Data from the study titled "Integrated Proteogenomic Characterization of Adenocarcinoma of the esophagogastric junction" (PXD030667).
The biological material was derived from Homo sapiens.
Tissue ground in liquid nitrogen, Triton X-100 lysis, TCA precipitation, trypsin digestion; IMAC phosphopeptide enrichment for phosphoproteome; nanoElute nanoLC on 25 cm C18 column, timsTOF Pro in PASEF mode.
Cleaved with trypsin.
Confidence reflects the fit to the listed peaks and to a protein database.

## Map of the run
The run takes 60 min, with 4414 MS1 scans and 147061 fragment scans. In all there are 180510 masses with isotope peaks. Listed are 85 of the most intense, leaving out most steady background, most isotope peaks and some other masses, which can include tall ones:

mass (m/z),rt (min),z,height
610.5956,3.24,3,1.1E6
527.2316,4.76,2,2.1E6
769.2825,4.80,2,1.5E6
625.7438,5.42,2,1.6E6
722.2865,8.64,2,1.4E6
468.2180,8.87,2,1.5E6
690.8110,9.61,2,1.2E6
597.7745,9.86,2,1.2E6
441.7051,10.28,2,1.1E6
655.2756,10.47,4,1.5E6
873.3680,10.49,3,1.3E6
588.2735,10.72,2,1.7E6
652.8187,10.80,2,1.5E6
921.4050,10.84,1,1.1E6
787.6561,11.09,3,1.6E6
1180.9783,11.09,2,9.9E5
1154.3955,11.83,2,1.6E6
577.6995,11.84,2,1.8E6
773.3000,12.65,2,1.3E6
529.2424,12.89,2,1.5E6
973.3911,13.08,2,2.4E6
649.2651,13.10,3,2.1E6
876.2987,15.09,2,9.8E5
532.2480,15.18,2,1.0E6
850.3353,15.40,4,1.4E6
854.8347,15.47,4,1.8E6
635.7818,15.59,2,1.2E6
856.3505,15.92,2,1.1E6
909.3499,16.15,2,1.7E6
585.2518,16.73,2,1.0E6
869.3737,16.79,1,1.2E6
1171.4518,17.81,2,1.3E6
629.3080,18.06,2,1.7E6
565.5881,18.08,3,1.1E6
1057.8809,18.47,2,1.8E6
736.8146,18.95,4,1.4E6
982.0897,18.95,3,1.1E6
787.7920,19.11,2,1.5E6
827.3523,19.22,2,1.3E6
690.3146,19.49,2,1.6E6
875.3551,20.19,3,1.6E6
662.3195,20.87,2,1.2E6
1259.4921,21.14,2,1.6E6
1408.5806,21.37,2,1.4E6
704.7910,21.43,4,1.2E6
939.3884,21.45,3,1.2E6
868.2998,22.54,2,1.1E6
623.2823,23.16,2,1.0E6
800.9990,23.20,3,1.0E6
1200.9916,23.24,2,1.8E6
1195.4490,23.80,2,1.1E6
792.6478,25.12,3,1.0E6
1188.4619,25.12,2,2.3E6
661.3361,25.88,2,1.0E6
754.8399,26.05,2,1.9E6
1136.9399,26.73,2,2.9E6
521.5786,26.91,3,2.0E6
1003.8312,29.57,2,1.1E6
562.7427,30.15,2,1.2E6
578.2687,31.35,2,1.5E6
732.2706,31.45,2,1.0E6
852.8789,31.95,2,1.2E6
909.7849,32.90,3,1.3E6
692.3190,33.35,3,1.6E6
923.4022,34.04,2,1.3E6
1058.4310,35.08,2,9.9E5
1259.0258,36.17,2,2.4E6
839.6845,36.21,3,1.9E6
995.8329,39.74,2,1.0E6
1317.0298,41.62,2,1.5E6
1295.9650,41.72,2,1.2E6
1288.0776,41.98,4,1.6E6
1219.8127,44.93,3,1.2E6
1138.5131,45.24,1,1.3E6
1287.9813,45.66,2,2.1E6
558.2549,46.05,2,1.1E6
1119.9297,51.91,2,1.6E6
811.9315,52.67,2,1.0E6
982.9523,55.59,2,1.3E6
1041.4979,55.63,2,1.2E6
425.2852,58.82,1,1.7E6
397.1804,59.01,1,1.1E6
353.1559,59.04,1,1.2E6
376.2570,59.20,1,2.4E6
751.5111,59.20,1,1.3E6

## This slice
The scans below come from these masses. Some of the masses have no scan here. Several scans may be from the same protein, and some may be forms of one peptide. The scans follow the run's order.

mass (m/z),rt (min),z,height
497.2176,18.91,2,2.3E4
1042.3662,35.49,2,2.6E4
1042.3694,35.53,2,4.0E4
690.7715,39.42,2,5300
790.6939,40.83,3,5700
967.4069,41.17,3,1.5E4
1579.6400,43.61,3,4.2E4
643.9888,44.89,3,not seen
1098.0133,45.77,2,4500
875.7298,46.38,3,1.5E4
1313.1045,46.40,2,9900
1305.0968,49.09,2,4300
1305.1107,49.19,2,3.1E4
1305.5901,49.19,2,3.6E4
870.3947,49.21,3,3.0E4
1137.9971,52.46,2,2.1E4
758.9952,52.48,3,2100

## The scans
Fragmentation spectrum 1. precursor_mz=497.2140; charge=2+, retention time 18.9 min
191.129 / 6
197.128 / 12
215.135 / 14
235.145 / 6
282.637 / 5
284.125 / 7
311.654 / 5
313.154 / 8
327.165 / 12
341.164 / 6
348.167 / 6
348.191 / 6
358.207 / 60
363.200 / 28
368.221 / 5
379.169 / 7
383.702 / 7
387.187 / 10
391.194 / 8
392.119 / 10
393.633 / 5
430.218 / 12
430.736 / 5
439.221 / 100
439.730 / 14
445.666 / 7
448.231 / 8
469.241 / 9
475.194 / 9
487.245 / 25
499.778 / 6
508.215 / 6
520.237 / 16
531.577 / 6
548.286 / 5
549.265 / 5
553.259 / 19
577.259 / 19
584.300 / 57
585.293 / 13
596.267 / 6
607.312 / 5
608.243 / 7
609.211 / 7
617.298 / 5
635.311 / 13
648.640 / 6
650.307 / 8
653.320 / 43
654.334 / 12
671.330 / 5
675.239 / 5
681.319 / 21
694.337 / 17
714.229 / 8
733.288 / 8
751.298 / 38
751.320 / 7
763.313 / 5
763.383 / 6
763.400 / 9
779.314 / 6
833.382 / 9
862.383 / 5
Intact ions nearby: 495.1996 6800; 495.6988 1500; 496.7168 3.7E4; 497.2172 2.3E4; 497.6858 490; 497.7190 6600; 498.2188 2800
Ion assignments: y4 at 358.207, y5 +E at 487.245, y6 +P at 584.300, y7 +S(ph) at 751.298, y5-H2O at 469.241, y7-H3PO4 at 653.320, y7-H2O at 733.288, y7-H3PO4²⁺ at 327.165, y8-H3PO4²⁺ at 383.702, b3-H2O at 392.119, b6-H2O at 675.239, a2 at 215.135, parent-H3PO4²⁺ at 448.231, internal PEG at 284.125
Best hit: ELS(ph)PEGPGK
Probability: 99%
Other possibilities: -
Protein: Protein scribble homolog (SCRIB, Q14160)

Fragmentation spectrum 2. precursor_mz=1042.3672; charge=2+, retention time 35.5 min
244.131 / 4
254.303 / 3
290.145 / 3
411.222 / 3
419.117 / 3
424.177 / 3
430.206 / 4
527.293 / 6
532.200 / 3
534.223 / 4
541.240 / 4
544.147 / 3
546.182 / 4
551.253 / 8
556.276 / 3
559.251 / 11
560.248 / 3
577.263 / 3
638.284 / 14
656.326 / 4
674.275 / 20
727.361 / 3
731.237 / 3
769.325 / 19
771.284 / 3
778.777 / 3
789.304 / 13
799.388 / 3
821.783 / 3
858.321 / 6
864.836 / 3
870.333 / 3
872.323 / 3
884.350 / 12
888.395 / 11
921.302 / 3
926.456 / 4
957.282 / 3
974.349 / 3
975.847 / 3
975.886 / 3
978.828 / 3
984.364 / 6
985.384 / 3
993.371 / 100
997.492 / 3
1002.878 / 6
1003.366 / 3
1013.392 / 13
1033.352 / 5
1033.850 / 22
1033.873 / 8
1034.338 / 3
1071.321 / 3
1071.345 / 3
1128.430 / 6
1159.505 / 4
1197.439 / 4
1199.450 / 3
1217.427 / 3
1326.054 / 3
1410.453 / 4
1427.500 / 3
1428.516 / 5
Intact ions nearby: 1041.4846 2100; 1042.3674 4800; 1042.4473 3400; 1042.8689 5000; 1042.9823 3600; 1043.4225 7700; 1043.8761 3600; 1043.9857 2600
Ion assignments: y6 at 769.325, y7 +D at 884.350, y8 +E at 1013.392, y9 +D at 1128.430, y10 +A at 1199.450, b5 at 532.200, b9 at 1071.345, b11-H3PO4 at 1217.427, parent-H3PO4²⁺ at 993.371, parent-H2O²⁺ at 1033.352, parent-NH3²⁺ at 1033.850
Best hit: SSDNQWS(ph)ADEDEGQLS(ph)R
Probability: 55%
Other possibilities: S(ph)SDNQWSADEDEGQLS(ph)R, probability 25%; SS(ph)DNQWSADEDEGQLS(ph)R, probability 10%
Protein: HIG1 domain family member 1C (HIGD1C, A8MV81)

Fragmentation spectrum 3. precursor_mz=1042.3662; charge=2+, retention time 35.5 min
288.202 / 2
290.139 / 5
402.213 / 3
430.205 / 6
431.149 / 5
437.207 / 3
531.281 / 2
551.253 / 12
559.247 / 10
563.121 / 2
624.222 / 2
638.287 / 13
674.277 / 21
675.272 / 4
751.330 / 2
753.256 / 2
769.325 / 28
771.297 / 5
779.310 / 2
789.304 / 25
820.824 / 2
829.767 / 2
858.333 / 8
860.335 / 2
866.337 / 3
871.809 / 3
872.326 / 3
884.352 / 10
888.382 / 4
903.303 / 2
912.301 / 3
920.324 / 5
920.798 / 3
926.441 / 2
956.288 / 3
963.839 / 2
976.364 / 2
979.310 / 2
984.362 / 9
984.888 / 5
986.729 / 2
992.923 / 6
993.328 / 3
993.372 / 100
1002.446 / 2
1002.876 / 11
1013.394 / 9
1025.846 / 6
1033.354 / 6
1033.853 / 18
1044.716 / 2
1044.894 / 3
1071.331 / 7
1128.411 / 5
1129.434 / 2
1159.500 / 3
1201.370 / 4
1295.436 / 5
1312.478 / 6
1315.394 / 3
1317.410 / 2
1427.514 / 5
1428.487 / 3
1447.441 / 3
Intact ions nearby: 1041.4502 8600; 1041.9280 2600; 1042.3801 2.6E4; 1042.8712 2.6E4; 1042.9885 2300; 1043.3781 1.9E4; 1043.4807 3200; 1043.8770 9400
Ion assignments: y6 at 769.325, y7 +D at 884.352, y8 +E at 1013.394, y9 +D at 1128.411, b9 at 1071.331, b11 +ED at 1315.394, y7-H2O at 866.337, y10-H3PO4²⁺ at 551.253, b8-H3PO4 at 858.333, parent-H3PO4²⁺ at 993.372, parent-H2O²⁺ at 1033.354, parent-NH3²⁺ at 1033.853
Best hit: S(ph)SDNQWSADEDEGQLS(ph)R
Probability: 40%
Other possibilities: SSDNQWS(ph)ADEDEGQLS(ph)R, probability 30%; SS(ph)DNQWSADEDEGQLS(ph)R, probability 15%
Protein: HIG1 domain family member 1C (HIGD1C, A8MV81)

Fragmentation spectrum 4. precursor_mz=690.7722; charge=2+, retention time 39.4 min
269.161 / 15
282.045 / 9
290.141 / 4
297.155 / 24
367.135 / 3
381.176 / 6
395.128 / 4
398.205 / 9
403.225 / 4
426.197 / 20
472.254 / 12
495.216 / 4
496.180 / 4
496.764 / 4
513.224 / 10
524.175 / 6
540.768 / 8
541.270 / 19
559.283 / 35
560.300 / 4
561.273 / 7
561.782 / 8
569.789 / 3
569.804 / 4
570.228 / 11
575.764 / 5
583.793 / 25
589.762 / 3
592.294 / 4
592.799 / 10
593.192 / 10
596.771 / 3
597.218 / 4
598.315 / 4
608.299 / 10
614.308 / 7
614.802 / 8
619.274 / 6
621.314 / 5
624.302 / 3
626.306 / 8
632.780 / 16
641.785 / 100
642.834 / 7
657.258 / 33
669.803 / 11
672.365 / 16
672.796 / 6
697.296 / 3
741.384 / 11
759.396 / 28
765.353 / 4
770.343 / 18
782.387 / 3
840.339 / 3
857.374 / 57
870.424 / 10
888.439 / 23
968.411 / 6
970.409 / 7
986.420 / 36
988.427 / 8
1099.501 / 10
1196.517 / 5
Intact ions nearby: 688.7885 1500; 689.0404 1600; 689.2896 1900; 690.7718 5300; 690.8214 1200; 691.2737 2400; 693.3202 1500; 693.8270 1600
Ion assignments: y2 +DR at 290.141, y3 +I at 403.225, y4 +S(ph) at 570.228, y5 +S at 657.258, y6 +I at 770.343, y7 +S at 857.374, y8 +E at 986.420, y9 +L at 1099.501, b2 +NS(ph) at 282.045, b3 +L at 395.128, b4 +E at 524.175, y4-H3PO4 at 472.254, y5-H3PO4 at 559.283, y6-H3PO4 at 672.365, y7-H3PO4 at 759.396, y7-NH3 at 840.339, y8-H3PO4 at 888.439, y8-H2O at 968.411, b3-H3PO4 at 297.155, b4-H3PO4 at 426.197, b5-H3PO4 at 513.224, b5-H2O at 593.192, b6-H3PO4 at 626.306, a3 at 367.135, a4 at 496.180, parent-H3PO4²⁺ at 641.785
Best hit: NS(ph)LESISS(ph)IDR
Probability: 99%
Other possibilities: -
Protein: Protein scribble homolog (SCRIB, Q14160)

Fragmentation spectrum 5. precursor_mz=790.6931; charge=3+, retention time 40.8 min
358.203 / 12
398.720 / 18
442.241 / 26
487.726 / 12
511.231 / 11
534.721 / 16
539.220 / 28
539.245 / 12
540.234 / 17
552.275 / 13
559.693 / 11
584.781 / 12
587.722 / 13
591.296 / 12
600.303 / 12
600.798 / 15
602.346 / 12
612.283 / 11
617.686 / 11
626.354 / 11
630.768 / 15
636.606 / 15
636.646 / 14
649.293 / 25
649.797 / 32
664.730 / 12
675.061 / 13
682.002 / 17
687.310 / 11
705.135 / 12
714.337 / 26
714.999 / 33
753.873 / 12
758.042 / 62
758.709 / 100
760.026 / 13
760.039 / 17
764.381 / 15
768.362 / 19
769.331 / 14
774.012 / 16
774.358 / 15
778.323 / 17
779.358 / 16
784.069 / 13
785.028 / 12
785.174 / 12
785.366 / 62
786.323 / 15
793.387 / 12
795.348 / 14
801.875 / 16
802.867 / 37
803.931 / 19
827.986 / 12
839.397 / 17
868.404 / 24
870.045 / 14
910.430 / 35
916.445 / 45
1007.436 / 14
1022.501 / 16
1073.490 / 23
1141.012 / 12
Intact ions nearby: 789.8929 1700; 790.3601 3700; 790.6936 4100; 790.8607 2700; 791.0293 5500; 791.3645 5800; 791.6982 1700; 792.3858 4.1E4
Ion assignments: y6 at 768.362, y7 +A at 839.397, y8 +A at 910.430, y9 +Y at 1073.490, y16²⁺ at 916.445, b3 +TQK at 358.203, b4 +T(ph) at 539.220, b10²⁺ at 584.781, b11²⁺ +E at 649.293, b14²⁺ +YAA at 801.875, b11-H3PO4²⁺ at 600.303, parent-H3PO4³⁺ at 758.042, parent-NH3³⁺ at 785.028, b11²⁺+i at 649.797
Best hit: TQKT(ph)PPGLQHEYAAPADYFR
Probability: 80%
Other possibilities: T(ph)QKTPPGLQHEYAAPADYFR, probability 10%
Protein: Nucleoporin p58/p45 (NUP58, Q9BVL2)

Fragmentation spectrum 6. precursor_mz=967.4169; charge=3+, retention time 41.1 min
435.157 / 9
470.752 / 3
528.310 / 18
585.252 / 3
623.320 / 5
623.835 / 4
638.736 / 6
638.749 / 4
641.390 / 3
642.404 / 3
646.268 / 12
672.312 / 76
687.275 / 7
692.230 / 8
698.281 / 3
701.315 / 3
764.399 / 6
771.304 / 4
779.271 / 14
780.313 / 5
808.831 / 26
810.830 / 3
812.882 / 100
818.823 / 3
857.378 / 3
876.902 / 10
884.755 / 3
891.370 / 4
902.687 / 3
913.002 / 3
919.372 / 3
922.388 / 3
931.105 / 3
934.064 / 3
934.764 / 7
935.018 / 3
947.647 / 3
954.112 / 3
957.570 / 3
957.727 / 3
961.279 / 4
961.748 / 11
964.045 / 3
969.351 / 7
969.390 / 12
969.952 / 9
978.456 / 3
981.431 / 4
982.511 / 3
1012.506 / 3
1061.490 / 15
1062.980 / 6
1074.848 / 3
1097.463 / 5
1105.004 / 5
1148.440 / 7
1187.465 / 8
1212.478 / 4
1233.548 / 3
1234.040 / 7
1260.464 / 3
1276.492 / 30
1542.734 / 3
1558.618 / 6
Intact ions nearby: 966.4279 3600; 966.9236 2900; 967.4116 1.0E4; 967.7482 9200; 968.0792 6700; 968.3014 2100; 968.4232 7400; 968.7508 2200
Ion assignments: y5 at 528.310, y6 +L at 641.390, y9 +PDE at 982.511, y12²⁺ +PPS(ph) at 672.312, y15²⁺ +PPS at 812.882, y16²⁺ +Q at 876.902, y20²⁺ at 1061.490, y21²⁺ +S at 1105.004, y23²⁺ +PC(cam) at 1233.548, b4 at 435.157, b6 +PC(cam) at 692.230, b7 +S at 779.271, b11 at 1148.440, b12 +Q at 1276.492, y12-H3PO4²⁺ at 623.320, y20-H3PO4²⁺ at 1012.506, parent-H3PO4³⁺ at 934.764, parent-NH3³⁺ at 961.748, y23²⁺+i at 1234.040
Best hit: M(ox)AESPC(cam)SPSGQQPPSPPS(ph)PDELPANVK
Probability: 90%
Other possibilities: -
Protein: Protein scribble homolog (SCRIB, Q14160)

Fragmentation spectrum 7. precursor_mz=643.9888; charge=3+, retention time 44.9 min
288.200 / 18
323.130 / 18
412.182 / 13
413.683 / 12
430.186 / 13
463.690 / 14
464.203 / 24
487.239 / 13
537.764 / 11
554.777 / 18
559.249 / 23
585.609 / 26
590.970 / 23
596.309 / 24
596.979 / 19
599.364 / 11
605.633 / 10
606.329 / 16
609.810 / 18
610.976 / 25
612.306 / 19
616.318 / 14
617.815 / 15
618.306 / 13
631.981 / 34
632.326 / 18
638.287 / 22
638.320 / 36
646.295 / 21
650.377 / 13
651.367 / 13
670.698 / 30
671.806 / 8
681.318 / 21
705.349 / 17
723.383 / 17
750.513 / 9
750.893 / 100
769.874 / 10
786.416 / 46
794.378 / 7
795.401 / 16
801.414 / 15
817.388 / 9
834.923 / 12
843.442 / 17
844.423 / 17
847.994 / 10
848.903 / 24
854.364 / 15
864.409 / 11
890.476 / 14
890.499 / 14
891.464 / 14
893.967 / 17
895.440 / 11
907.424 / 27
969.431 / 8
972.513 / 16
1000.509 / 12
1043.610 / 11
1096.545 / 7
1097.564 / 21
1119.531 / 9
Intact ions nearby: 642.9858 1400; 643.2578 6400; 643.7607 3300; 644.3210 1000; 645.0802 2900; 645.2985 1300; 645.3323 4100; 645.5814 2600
Ion assignments: y2 +LR at 288.200, y5 +PQH at 650.377, y12²⁺ at 750.893, y13²⁺ +A at 786.416, y14²⁺ +N at 843.442, y15²⁺ +T at 893.967, y15³⁺ at 596.309, b4 at 430.186, y14-NH3²⁺ at 834.923, b4-H2O at 412.182, b8-NH3 at 817.388, parent-NH3³⁺ at 638.320
Best hit: (ac)-TTNAGPLHPYWPQHLR
Probability: 40%
Other possibilities: -
Protein: 3-beta-hydroxysteroid-Delta(8),Delta(7)-isomerase (EBP, Q15125), if the peptide is right

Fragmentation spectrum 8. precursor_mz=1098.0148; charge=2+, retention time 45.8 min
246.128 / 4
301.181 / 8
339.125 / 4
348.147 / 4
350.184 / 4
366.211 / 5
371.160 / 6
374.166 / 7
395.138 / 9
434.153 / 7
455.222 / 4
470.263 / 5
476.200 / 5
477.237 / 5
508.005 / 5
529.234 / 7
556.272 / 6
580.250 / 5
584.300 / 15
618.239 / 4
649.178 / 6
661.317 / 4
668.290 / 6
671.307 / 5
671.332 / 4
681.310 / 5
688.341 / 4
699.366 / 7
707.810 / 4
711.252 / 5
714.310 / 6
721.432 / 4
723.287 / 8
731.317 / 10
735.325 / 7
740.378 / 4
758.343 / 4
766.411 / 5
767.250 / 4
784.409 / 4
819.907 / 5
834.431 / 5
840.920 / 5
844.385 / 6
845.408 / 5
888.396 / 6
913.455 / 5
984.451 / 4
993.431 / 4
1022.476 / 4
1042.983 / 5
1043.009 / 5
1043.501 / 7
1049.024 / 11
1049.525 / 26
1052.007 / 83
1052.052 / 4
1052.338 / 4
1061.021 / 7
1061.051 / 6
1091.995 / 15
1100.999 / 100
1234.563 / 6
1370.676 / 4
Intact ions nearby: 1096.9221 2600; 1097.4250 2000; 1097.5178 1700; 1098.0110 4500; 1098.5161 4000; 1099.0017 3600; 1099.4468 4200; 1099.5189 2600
Ion assignments: y3 +PGK at 301.181, y6 +PEG at 584.300, y7 +S at 671.332, y8 +L at 784.409, y9 +E at 913.455, y8-H2O at 766.411, b9-H2O at 993.431, parent-H3PO4²⁺ at 1049.024, parent-H3PO4²⁺+i at 1049.525
Best hit: NSLESISS(ph)IDRELSPEGPGK
Probability: 25%
Other possibilities: NSLESIS(ph)SIDRELSPEGPGK, probability 25%; NS(ph)LESISSIDRELSPEGPGK, probability 20%; NSLES(ph)ISSIDRELSPEGPGK, probability 15%
Protein: Protein scribble homolog (SCRIB, Q14160)

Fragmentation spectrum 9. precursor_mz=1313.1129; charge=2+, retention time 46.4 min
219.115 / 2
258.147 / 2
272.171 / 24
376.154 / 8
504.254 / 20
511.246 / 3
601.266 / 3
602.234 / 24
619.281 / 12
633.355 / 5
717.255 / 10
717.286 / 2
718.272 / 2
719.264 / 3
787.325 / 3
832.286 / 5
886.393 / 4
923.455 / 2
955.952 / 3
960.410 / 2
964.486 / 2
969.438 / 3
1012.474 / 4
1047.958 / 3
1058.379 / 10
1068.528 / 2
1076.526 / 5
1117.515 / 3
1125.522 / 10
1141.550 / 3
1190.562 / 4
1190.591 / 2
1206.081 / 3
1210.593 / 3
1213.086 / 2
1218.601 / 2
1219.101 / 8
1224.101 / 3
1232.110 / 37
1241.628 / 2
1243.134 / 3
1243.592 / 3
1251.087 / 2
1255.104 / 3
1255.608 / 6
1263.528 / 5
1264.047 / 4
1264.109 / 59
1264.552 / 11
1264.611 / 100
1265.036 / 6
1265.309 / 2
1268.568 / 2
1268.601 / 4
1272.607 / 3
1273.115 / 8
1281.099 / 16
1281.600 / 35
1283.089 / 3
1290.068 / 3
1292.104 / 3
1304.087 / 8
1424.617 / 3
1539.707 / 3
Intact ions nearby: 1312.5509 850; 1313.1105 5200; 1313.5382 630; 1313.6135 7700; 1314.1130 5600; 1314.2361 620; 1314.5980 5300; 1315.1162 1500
Ion assignments: y2 +PR at 272.171, y4 +YS(ph) at 602.234, y5 +D at 717.255, y6 +D at 832.286, y8 +PE at 1058.379, y11 +PLR at 1424.617, y19²⁺ at 1125.522, b3 +M(ox)VE at 376.154, b7 at 787.325, b8 +V at 886.393, b18²⁺ at 1012.474, y4-H3PO4 at 504.254, y5-H3PO4 at 619.281, y8-H3PO4 at 960.410, y19-H3PO4²⁺ at 1076.526, y21-H3PO4²⁺ at 1190.591, b9-H2O at 969.438, b12-NH3 at 1281.600, a2 at 219.115, parent-H3PO4²⁺ at 1264.109, parent-CH4SO²⁺ at 1281.099, parent-H2O²⁺ at 1304.087, internal PENAV at 511.246, parent-H3PO4²⁺+i at 1264.611
Best hit: M(ox)VEPENAVTITPLRPEDDYS(ph)PR
Probability: 90%
Other possibilities: -
Protein: Protein scribble homolog (SCRIB, Q14160)

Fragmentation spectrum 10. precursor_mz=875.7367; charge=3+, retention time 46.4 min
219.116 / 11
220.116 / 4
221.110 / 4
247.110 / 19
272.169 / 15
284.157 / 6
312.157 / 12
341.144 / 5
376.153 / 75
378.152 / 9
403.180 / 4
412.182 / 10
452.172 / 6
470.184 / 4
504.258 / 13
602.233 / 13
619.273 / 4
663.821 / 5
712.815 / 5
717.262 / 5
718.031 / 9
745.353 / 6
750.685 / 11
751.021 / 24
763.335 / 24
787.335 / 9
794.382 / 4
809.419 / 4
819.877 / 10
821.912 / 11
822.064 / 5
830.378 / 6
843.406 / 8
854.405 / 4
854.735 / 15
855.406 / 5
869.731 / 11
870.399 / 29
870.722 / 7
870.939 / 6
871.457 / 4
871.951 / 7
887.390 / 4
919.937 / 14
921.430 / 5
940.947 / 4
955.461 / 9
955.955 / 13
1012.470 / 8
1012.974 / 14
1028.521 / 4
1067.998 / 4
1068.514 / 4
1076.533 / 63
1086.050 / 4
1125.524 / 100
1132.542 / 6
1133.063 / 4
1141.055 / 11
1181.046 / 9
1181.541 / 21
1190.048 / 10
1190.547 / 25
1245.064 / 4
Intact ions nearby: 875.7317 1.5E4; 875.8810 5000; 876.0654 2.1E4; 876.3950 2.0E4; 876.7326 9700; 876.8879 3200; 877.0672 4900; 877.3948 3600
Same neutral mass as scan 9, in a different charge state and at about the same time. The peaks in common include scan 9's b3, b7, b18²⁺, y2, y4, y5 and y19²⁺.
Ion assignments: y2 +PR at 272.169, y4 +YS(ph) at 602.233, y5 +D at 717.262, y11²⁺ at 712.815, y12²⁺ +T at 763.335, y13²⁺ +I at 819.877, y14²⁺ +T at 870.399, y15²⁺ +V at 919.937, y16²⁺ +A at 955.461, y19²⁺ +PEN at 1125.524, y19³⁺ at 750.685, y20²⁺ +E at 1190.048, b2 +M(ox)V at 247.110, b3 +E at 376.153, b7 at 787.335, b18²⁺ at 1012.470, y4-H3PO4 at 504.258, y5-H3PO4 at 619.273, y11-H3PO4²⁺ at 663.821, y15-H3PO4²⁺ at 870.939, y18-H2O²⁺ at 1067.998, y19-H3PO4²⁺ at 1076.533, y20-H3PO4²⁺ at 1141.055, y20-H2O²⁺ at 1181.046, y20-NH3²⁺ at 1181.541, b3-CH4SO at 312.157, a2 at 219.116, parent-CH4SO³⁺ at 854.405, parent-H2O³⁺ at 869.731, internal PEN at 341.144, internal PENA at 412.182, internal EPEN at 470.184, y19³⁺+i at 751.021, y16²⁺+i at 955.955, b18²⁺+i at 1012.974, y20²⁺+i at 1190.547
Best hit: M(ox)VEPENAVTITPLRPEDDYS(ph)PR
Probability: 99%
Other possibilities: -
Protein: Protein scribble homolog (SCRIB, Q14160)

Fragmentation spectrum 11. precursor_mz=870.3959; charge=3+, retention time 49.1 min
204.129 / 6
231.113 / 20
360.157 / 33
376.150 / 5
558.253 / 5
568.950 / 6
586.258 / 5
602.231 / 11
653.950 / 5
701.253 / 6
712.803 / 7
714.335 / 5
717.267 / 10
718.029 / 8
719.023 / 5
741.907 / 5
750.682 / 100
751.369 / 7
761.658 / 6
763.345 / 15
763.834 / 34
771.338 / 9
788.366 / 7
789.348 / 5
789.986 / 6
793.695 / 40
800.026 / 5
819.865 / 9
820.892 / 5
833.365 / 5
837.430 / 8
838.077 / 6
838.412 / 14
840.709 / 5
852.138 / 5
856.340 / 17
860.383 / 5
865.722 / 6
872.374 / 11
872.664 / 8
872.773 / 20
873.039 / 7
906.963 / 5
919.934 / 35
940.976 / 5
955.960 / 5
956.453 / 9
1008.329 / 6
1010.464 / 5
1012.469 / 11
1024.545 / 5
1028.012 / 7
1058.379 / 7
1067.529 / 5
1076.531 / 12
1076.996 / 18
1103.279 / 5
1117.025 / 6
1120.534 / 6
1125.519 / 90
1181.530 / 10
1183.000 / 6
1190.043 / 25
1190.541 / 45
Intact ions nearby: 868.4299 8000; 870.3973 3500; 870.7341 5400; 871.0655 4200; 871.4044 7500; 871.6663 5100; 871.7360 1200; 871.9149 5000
Relative to scan 10, the neutral mass is about 16.02 Da lighter. The peaks in common include that scan's y5, y11²⁺, y12²⁺, y13²⁺, y15²⁺, y19²⁺, y19³⁺ and y20²⁺.
Ion assignments: y4 at 602.231, y5 +D at 717.267, y8 +PED at 1058.379, y11²⁺ +PLR at 712.803, y12²⁺ +T at 763.345, y13²⁺ +I at 819.865, y15²⁺ +VT at 919.934, y17²⁺ +NA at 1012.469, y18²⁺ +E at 1076.996, y19²⁺ +P at 1125.519, y19³⁺ at 750.682, y20²⁺ +E at 1190.043, y20³⁺ at 793.695, b2 +MV at 231.113, b3 +E at 360.157, b5 +PE at 586.258, b7 +NA at 771.338, y19-NH3²⁺ at 1117.025, y20-NH3²⁺ at 1181.530, b10-NH3 at 1067.529, a5 at 558.253, y20²⁺+i at 1190.541
Best hit: MVEPENAVTITPLRPEDDY(ph)SPR
Probability: 55%
Other possibilities: MVEPENAVTITPLRPEDDYS(ph)PR, probability 45%
Protein: Protein scribble homolog (SCRIB, Q14160)

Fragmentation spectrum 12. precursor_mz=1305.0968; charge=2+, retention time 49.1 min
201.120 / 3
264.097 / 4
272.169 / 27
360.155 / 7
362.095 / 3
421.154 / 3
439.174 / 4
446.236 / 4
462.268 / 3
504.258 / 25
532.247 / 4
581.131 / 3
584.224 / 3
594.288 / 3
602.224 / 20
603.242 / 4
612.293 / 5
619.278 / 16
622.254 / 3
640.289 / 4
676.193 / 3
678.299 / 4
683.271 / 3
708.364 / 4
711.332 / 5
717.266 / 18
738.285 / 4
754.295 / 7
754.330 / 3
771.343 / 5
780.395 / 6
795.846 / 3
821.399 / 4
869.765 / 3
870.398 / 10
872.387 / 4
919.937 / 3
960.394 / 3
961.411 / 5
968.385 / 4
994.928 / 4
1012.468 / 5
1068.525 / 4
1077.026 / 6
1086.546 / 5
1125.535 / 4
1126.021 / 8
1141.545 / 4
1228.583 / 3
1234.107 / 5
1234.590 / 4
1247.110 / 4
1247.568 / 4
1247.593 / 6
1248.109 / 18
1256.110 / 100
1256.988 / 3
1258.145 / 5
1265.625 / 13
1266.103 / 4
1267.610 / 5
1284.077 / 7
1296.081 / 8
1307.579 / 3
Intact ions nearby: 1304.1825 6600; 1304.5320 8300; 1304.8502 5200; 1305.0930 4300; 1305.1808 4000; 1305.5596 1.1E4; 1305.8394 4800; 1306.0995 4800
Relative to scan 10, the neutral mass is about 16.01 Da lighter. Shared peaks include that scan's y2, y4, y5, y15²⁺ and y19²⁺. Shifted by that mass: that scan's b7 to 771.343.
Ion assignments: y2 +PR at 272.169, y3 +S(ph) at 439.174, y4 +Y at 602.224, y5 +D at 717.266, y15²⁺ at 919.937, y17²⁺ +NA at 1012.468, y19²⁺ +PE at 1125.535, b3 +MVE at 360.155, b7 at 771.343, b8 +V at 870.398, y3-H2O at 421.154, y4-H3PO4 at 504.258, y4-H2O at 584.224, y5-H3PO4 at 619.278, y8-H3PO4 at 960.394, y12-H2O²⁺ at 754.330, b6-NH3 at 683.271, b7-NH3 at 754.295, b12-NH3 at 1265.625, b19-H2O²⁺ at 1077.026, parent-H3PO4²⁺ at 1256.110, parent-H2O²⁺ at 1296.081, internal PENAVT at 612.293, internal PLRPED at 708.364
Best hit: MVEPENAVTITPLRPEDDYS(ph)PR
Probability: 90%
Other possibilities: -
Protein: Protein scribble homolog (SCRIB, Q14160)

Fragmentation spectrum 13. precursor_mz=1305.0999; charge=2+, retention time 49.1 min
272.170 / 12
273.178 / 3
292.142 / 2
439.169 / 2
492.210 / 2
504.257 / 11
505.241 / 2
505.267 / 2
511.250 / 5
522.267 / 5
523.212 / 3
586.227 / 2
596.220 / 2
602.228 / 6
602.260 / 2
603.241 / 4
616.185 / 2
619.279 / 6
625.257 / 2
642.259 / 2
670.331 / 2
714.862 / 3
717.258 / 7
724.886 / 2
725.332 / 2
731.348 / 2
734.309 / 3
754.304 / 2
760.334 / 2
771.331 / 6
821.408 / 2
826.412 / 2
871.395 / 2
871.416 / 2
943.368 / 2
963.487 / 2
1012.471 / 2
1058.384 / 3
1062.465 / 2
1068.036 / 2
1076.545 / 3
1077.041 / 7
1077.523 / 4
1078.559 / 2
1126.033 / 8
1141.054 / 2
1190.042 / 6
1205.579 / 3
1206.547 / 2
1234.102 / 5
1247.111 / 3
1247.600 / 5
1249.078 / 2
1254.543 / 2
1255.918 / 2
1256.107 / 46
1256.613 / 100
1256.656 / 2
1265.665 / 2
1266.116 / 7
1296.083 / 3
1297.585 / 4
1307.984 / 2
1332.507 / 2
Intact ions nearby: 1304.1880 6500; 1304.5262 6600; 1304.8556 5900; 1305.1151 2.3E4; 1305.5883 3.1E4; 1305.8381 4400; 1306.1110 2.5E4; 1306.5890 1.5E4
Same precursor as scan 12 and at about the same time. Shared peaks include scan 12's b7, y2, y3, y4, y5 and y17²⁺.
Ion assignments: y2 +PR at 272.170, y3 +S(ph) at 439.169, y4 +Y at 602.228, y5 +D at 717.258, y8 +PED at 1058.384, y17²⁺ at 1012.471, y20²⁺ +EPE at 1190.042, b7 at 771.331, y4-H3PO4 at 504.257, y5-H3PO4 at 619.279, y6-H3PO4 at 734.309, y14-H3PO4²⁺ at 821.408, y17-H3PO4²⁺ at 963.487, y19-H3PO4²⁺ at 1076.545, y20-H3PO4²⁺ at 1141.054, b7-NH3 at 754.304, parent-H3PO4²⁺ at 1256.107, parent-H2O²⁺ at 1296.083, internal PENAV at 511.250, parent-H3PO4²⁺+i at 1256.613
Best hit: MVEPENAVTITPLRPEDDYS(ph)PR
Probability: 99%
Other possibilities: -
Protein: Protein scribble homolog (SCRIB, Q14160)

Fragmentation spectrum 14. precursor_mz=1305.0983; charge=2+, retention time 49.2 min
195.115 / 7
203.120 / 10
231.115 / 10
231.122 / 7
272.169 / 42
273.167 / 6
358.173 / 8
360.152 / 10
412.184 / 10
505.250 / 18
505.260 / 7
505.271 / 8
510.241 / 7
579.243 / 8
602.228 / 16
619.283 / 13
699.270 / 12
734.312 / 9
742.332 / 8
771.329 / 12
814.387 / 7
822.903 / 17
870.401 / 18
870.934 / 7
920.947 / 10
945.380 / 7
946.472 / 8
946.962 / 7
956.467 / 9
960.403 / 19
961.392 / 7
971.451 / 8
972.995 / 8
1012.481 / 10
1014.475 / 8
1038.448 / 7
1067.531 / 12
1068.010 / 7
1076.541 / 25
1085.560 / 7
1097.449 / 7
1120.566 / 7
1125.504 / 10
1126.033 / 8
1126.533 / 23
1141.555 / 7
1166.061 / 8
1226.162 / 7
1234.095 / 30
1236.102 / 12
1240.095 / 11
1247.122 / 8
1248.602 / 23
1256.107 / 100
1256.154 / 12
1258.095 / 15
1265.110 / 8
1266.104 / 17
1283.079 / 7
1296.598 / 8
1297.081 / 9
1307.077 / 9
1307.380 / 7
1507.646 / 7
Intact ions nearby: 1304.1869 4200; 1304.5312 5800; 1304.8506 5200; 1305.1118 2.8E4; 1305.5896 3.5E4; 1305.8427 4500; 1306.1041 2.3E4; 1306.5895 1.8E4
The same precursor as scan 12 and at about the same time. The peaks in common include scan 12's b3, b7, b8, y2, y4 and y17²⁺.
Ion assignments: y2 +PR at 272.169, y4 +YS(ph) at 602.228, y17²⁺ at 1012.481, y19²⁺ +PE at 1125.504, b2 +MV at 231.115, b3 +E at 360.152, b7 at 771.329, b8 +V at 870.401, b9 +T at 971.451, b17²⁺ at 946.962, y5-H3PO4 at 619.283, y6-H3PO4 at 734.312, y8-H3PO4 at 960.403, y12-H2O at 1507.646, y15-H3PO4²⁺ at 870.934, y18-H2O²⁺ at 1068.010, y19-H3PO4²⁺ at 1076.541, a2 at 203.120, parent-H3PO4²⁺ at 1256.107, parent-NH3²⁺ at 1296.598
Best hit: MVEPENAVTITPLRPEDDYS(ph)PR
Probability: 99%
Other possibilities: -
Protein: Protein scribble homolog (SCRIB, Q14160)

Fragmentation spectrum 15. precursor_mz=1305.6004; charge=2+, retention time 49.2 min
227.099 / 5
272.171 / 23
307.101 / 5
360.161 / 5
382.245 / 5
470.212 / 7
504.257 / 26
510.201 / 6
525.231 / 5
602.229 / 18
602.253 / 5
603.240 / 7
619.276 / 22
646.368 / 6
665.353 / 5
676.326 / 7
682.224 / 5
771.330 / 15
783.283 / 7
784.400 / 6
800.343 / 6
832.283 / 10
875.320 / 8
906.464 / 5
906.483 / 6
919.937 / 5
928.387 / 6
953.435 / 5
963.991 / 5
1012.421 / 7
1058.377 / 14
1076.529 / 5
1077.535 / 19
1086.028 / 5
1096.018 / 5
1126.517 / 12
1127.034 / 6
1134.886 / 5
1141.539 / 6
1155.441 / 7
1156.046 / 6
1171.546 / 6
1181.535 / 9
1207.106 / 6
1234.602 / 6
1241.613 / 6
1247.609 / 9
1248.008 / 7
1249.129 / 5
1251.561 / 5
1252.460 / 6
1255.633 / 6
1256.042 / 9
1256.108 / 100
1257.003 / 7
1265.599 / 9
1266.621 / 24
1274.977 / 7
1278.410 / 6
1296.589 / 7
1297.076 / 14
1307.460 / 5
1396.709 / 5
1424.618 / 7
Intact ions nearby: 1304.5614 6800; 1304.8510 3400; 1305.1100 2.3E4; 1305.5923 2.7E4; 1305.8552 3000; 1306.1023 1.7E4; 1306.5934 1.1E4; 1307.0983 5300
Ion assignments: y2 +PR at 272.171, y4 +YS(ph) at 602.229, y6 +DD at 832.283, y8 +PE at 1058.377, y11 +PLR at 1424.618, y15²⁺ at 919.937, b3 +MVE at 360.161, b7 at 771.330, b19²⁺ at 1086.028, y4-H3PO4 at 504.257, y5-H3PO4 at 619.276, y16-H3PO4²⁺ at 906.464, y19-H3PO4²⁺ at 1076.529, y20-NH3²⁺ at 1181.535, b9-H2O at 953.435, b12-NH3 at 1265.599, parent-H3PO4²⁺ at 1256.108, parent-NH3²⁺ at 1296.589
Best hit: MVEPENAVTITPLRPEDDYS(ph)PR selected as M+1
Probability: 90%
Other possibilities: -
Protein: Protein scribble homolog (SCRIB, Q14160)

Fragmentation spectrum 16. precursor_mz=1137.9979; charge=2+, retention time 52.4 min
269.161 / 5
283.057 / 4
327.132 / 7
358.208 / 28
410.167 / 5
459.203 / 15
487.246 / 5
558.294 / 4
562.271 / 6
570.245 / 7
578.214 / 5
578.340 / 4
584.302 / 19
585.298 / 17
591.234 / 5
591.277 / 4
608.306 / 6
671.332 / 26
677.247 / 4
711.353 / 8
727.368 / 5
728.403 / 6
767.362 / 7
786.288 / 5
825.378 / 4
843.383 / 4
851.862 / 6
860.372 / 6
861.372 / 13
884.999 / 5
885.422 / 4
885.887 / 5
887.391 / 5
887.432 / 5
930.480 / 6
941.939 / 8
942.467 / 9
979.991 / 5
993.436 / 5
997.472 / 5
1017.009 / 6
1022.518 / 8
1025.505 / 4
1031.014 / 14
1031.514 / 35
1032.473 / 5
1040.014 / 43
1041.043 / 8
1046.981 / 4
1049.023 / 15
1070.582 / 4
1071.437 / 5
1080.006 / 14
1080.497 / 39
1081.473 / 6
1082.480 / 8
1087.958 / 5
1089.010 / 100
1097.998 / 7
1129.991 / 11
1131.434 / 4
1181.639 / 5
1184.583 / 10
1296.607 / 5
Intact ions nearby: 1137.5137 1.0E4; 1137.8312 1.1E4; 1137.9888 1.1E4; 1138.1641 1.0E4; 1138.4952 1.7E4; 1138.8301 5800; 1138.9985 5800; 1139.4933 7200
Ion assignments: y4 at 358.208, y5 +E at 487.246, y6 +P at 584.302, y7 +S at 671.332, y11 at 1184.583, y18²⁺ at 997.472, y14-H3PO4²⁺ at 727.368, parent-H3PO4²⁺ at 1089.010
Best hit: NS(ph)LESISS(ph)IDRELSPEGPGK
Probability: 45%
Other possibilities: NS(ph)LESIS(ph)SIDRELSPEGPGK, probability 35%
Protein: Protein scribble homolog (SCRIB, Q14160), if the peptide is right

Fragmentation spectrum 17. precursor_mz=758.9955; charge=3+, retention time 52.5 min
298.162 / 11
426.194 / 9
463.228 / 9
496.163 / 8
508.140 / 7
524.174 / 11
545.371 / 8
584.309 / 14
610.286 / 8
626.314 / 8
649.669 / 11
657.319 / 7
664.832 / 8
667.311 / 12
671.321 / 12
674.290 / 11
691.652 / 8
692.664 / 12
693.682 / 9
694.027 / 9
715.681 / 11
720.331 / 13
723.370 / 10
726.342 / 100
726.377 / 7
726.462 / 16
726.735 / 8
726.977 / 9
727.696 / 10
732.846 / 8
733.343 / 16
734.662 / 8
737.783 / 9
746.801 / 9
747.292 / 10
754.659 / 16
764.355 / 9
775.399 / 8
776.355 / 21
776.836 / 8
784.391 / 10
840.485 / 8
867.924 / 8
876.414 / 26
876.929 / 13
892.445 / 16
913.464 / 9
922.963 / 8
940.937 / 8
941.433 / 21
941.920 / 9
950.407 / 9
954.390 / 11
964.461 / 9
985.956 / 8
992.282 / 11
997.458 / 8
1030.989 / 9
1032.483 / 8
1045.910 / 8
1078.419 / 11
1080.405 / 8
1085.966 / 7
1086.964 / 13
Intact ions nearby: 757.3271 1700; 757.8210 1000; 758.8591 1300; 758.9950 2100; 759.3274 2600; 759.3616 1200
Ion assignments: y6 at 584.309, y13²⁺ at 732.846, y14²⁺ +S at 776.355, y16²⁺ +SI at 876.414, y17²⁺ +E at 940.937, b4 at 524.174, b4-H3PO4 at 426.194, b6-H3PO4 at 626.314, b9-H3PO4 at 913.464, b12-H3PO4²⁺ at 657.319, b16-H2O²⁺ at 950.407, parent-H3PO4³⁺ at 726.342
Best hit: NS(ph)LESISSIDRELS(ph)PEGPGK
Probability: 70%
Other possibilities: NS(ph)LESISS(ph)IDRELSPEGPGK, probability 15%
Protein: Protein scribble homolog (SCRIB, Q14160)

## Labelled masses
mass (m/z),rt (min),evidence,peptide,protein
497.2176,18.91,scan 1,ELS(ph)PEGPGK,SCRIB
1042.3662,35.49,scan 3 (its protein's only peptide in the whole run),S(ph)SDNQWSADEDEGQLS(ph)R (site uncertain),HIGD1C (rests on one peptide)
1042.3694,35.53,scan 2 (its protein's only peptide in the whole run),SSDNQWS(ph)ADEDEGQLS(ph)R (site uncertain),HIGD1C (rests on one peptide)
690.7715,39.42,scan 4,NS(ph)LESISS(ph)IDR,SCRIB
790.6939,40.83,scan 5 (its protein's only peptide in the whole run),TQKT(ph)PPGLQHEYAAPADYFR (site uncertain),NUP58 (rests on one peptide)
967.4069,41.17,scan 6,M(ox)AESPC(cam)SPSGQQPPSPPS(ph)PDELPANVK,SCRIB
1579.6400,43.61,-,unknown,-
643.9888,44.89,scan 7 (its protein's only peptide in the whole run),(ac)-TTNAGPLHPYWPQHLR (only a guess),"EBP, if the peptide is right (rests on one peptide)"
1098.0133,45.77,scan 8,NSLESISS(ph)IDRELSPEGPGK (site uncertain),SCRIB
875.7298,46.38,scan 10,M(ox)VEPENAVTITPLRPEDDYS(ph)PR,SCRIB
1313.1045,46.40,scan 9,M(ox)VEPENAVTITPLRPEDDYS(ph)PR,SCRIB
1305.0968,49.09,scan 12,MVEPENAVTITPLRPEDDYS(ph)PR,SCRIB
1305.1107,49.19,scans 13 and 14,MVEPENAVTITPLRPEDDYS(ph)PR,SCRIB
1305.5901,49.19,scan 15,MVEPENAVTITPLRPEDDYS(ph)PR selected as M+1,SCRIB
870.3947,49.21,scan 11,MVEPENAVTITPLRPEDDY(ph)SPR (site uncertain),SCRIB
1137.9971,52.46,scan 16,NS(ph)LESISS(ph)IDRELSPEGPGK (only a guess),"SCRIB, if the peptide is right"
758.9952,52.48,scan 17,NS(ph)LESISSIDRELS(ph)PEGPGK (site uncertain),SCRIB

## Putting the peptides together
- Scans 1, 4, 6, 8, 9, 10, 11, 12, 13, 14, 15 and 17: 5 peptides of Protein scribble homolog (SCRIB, Q14160). These scans cover residues 816-837, 1219-1238 and 1292-1318 of its 1655 residues. Scan 16 may belong here too.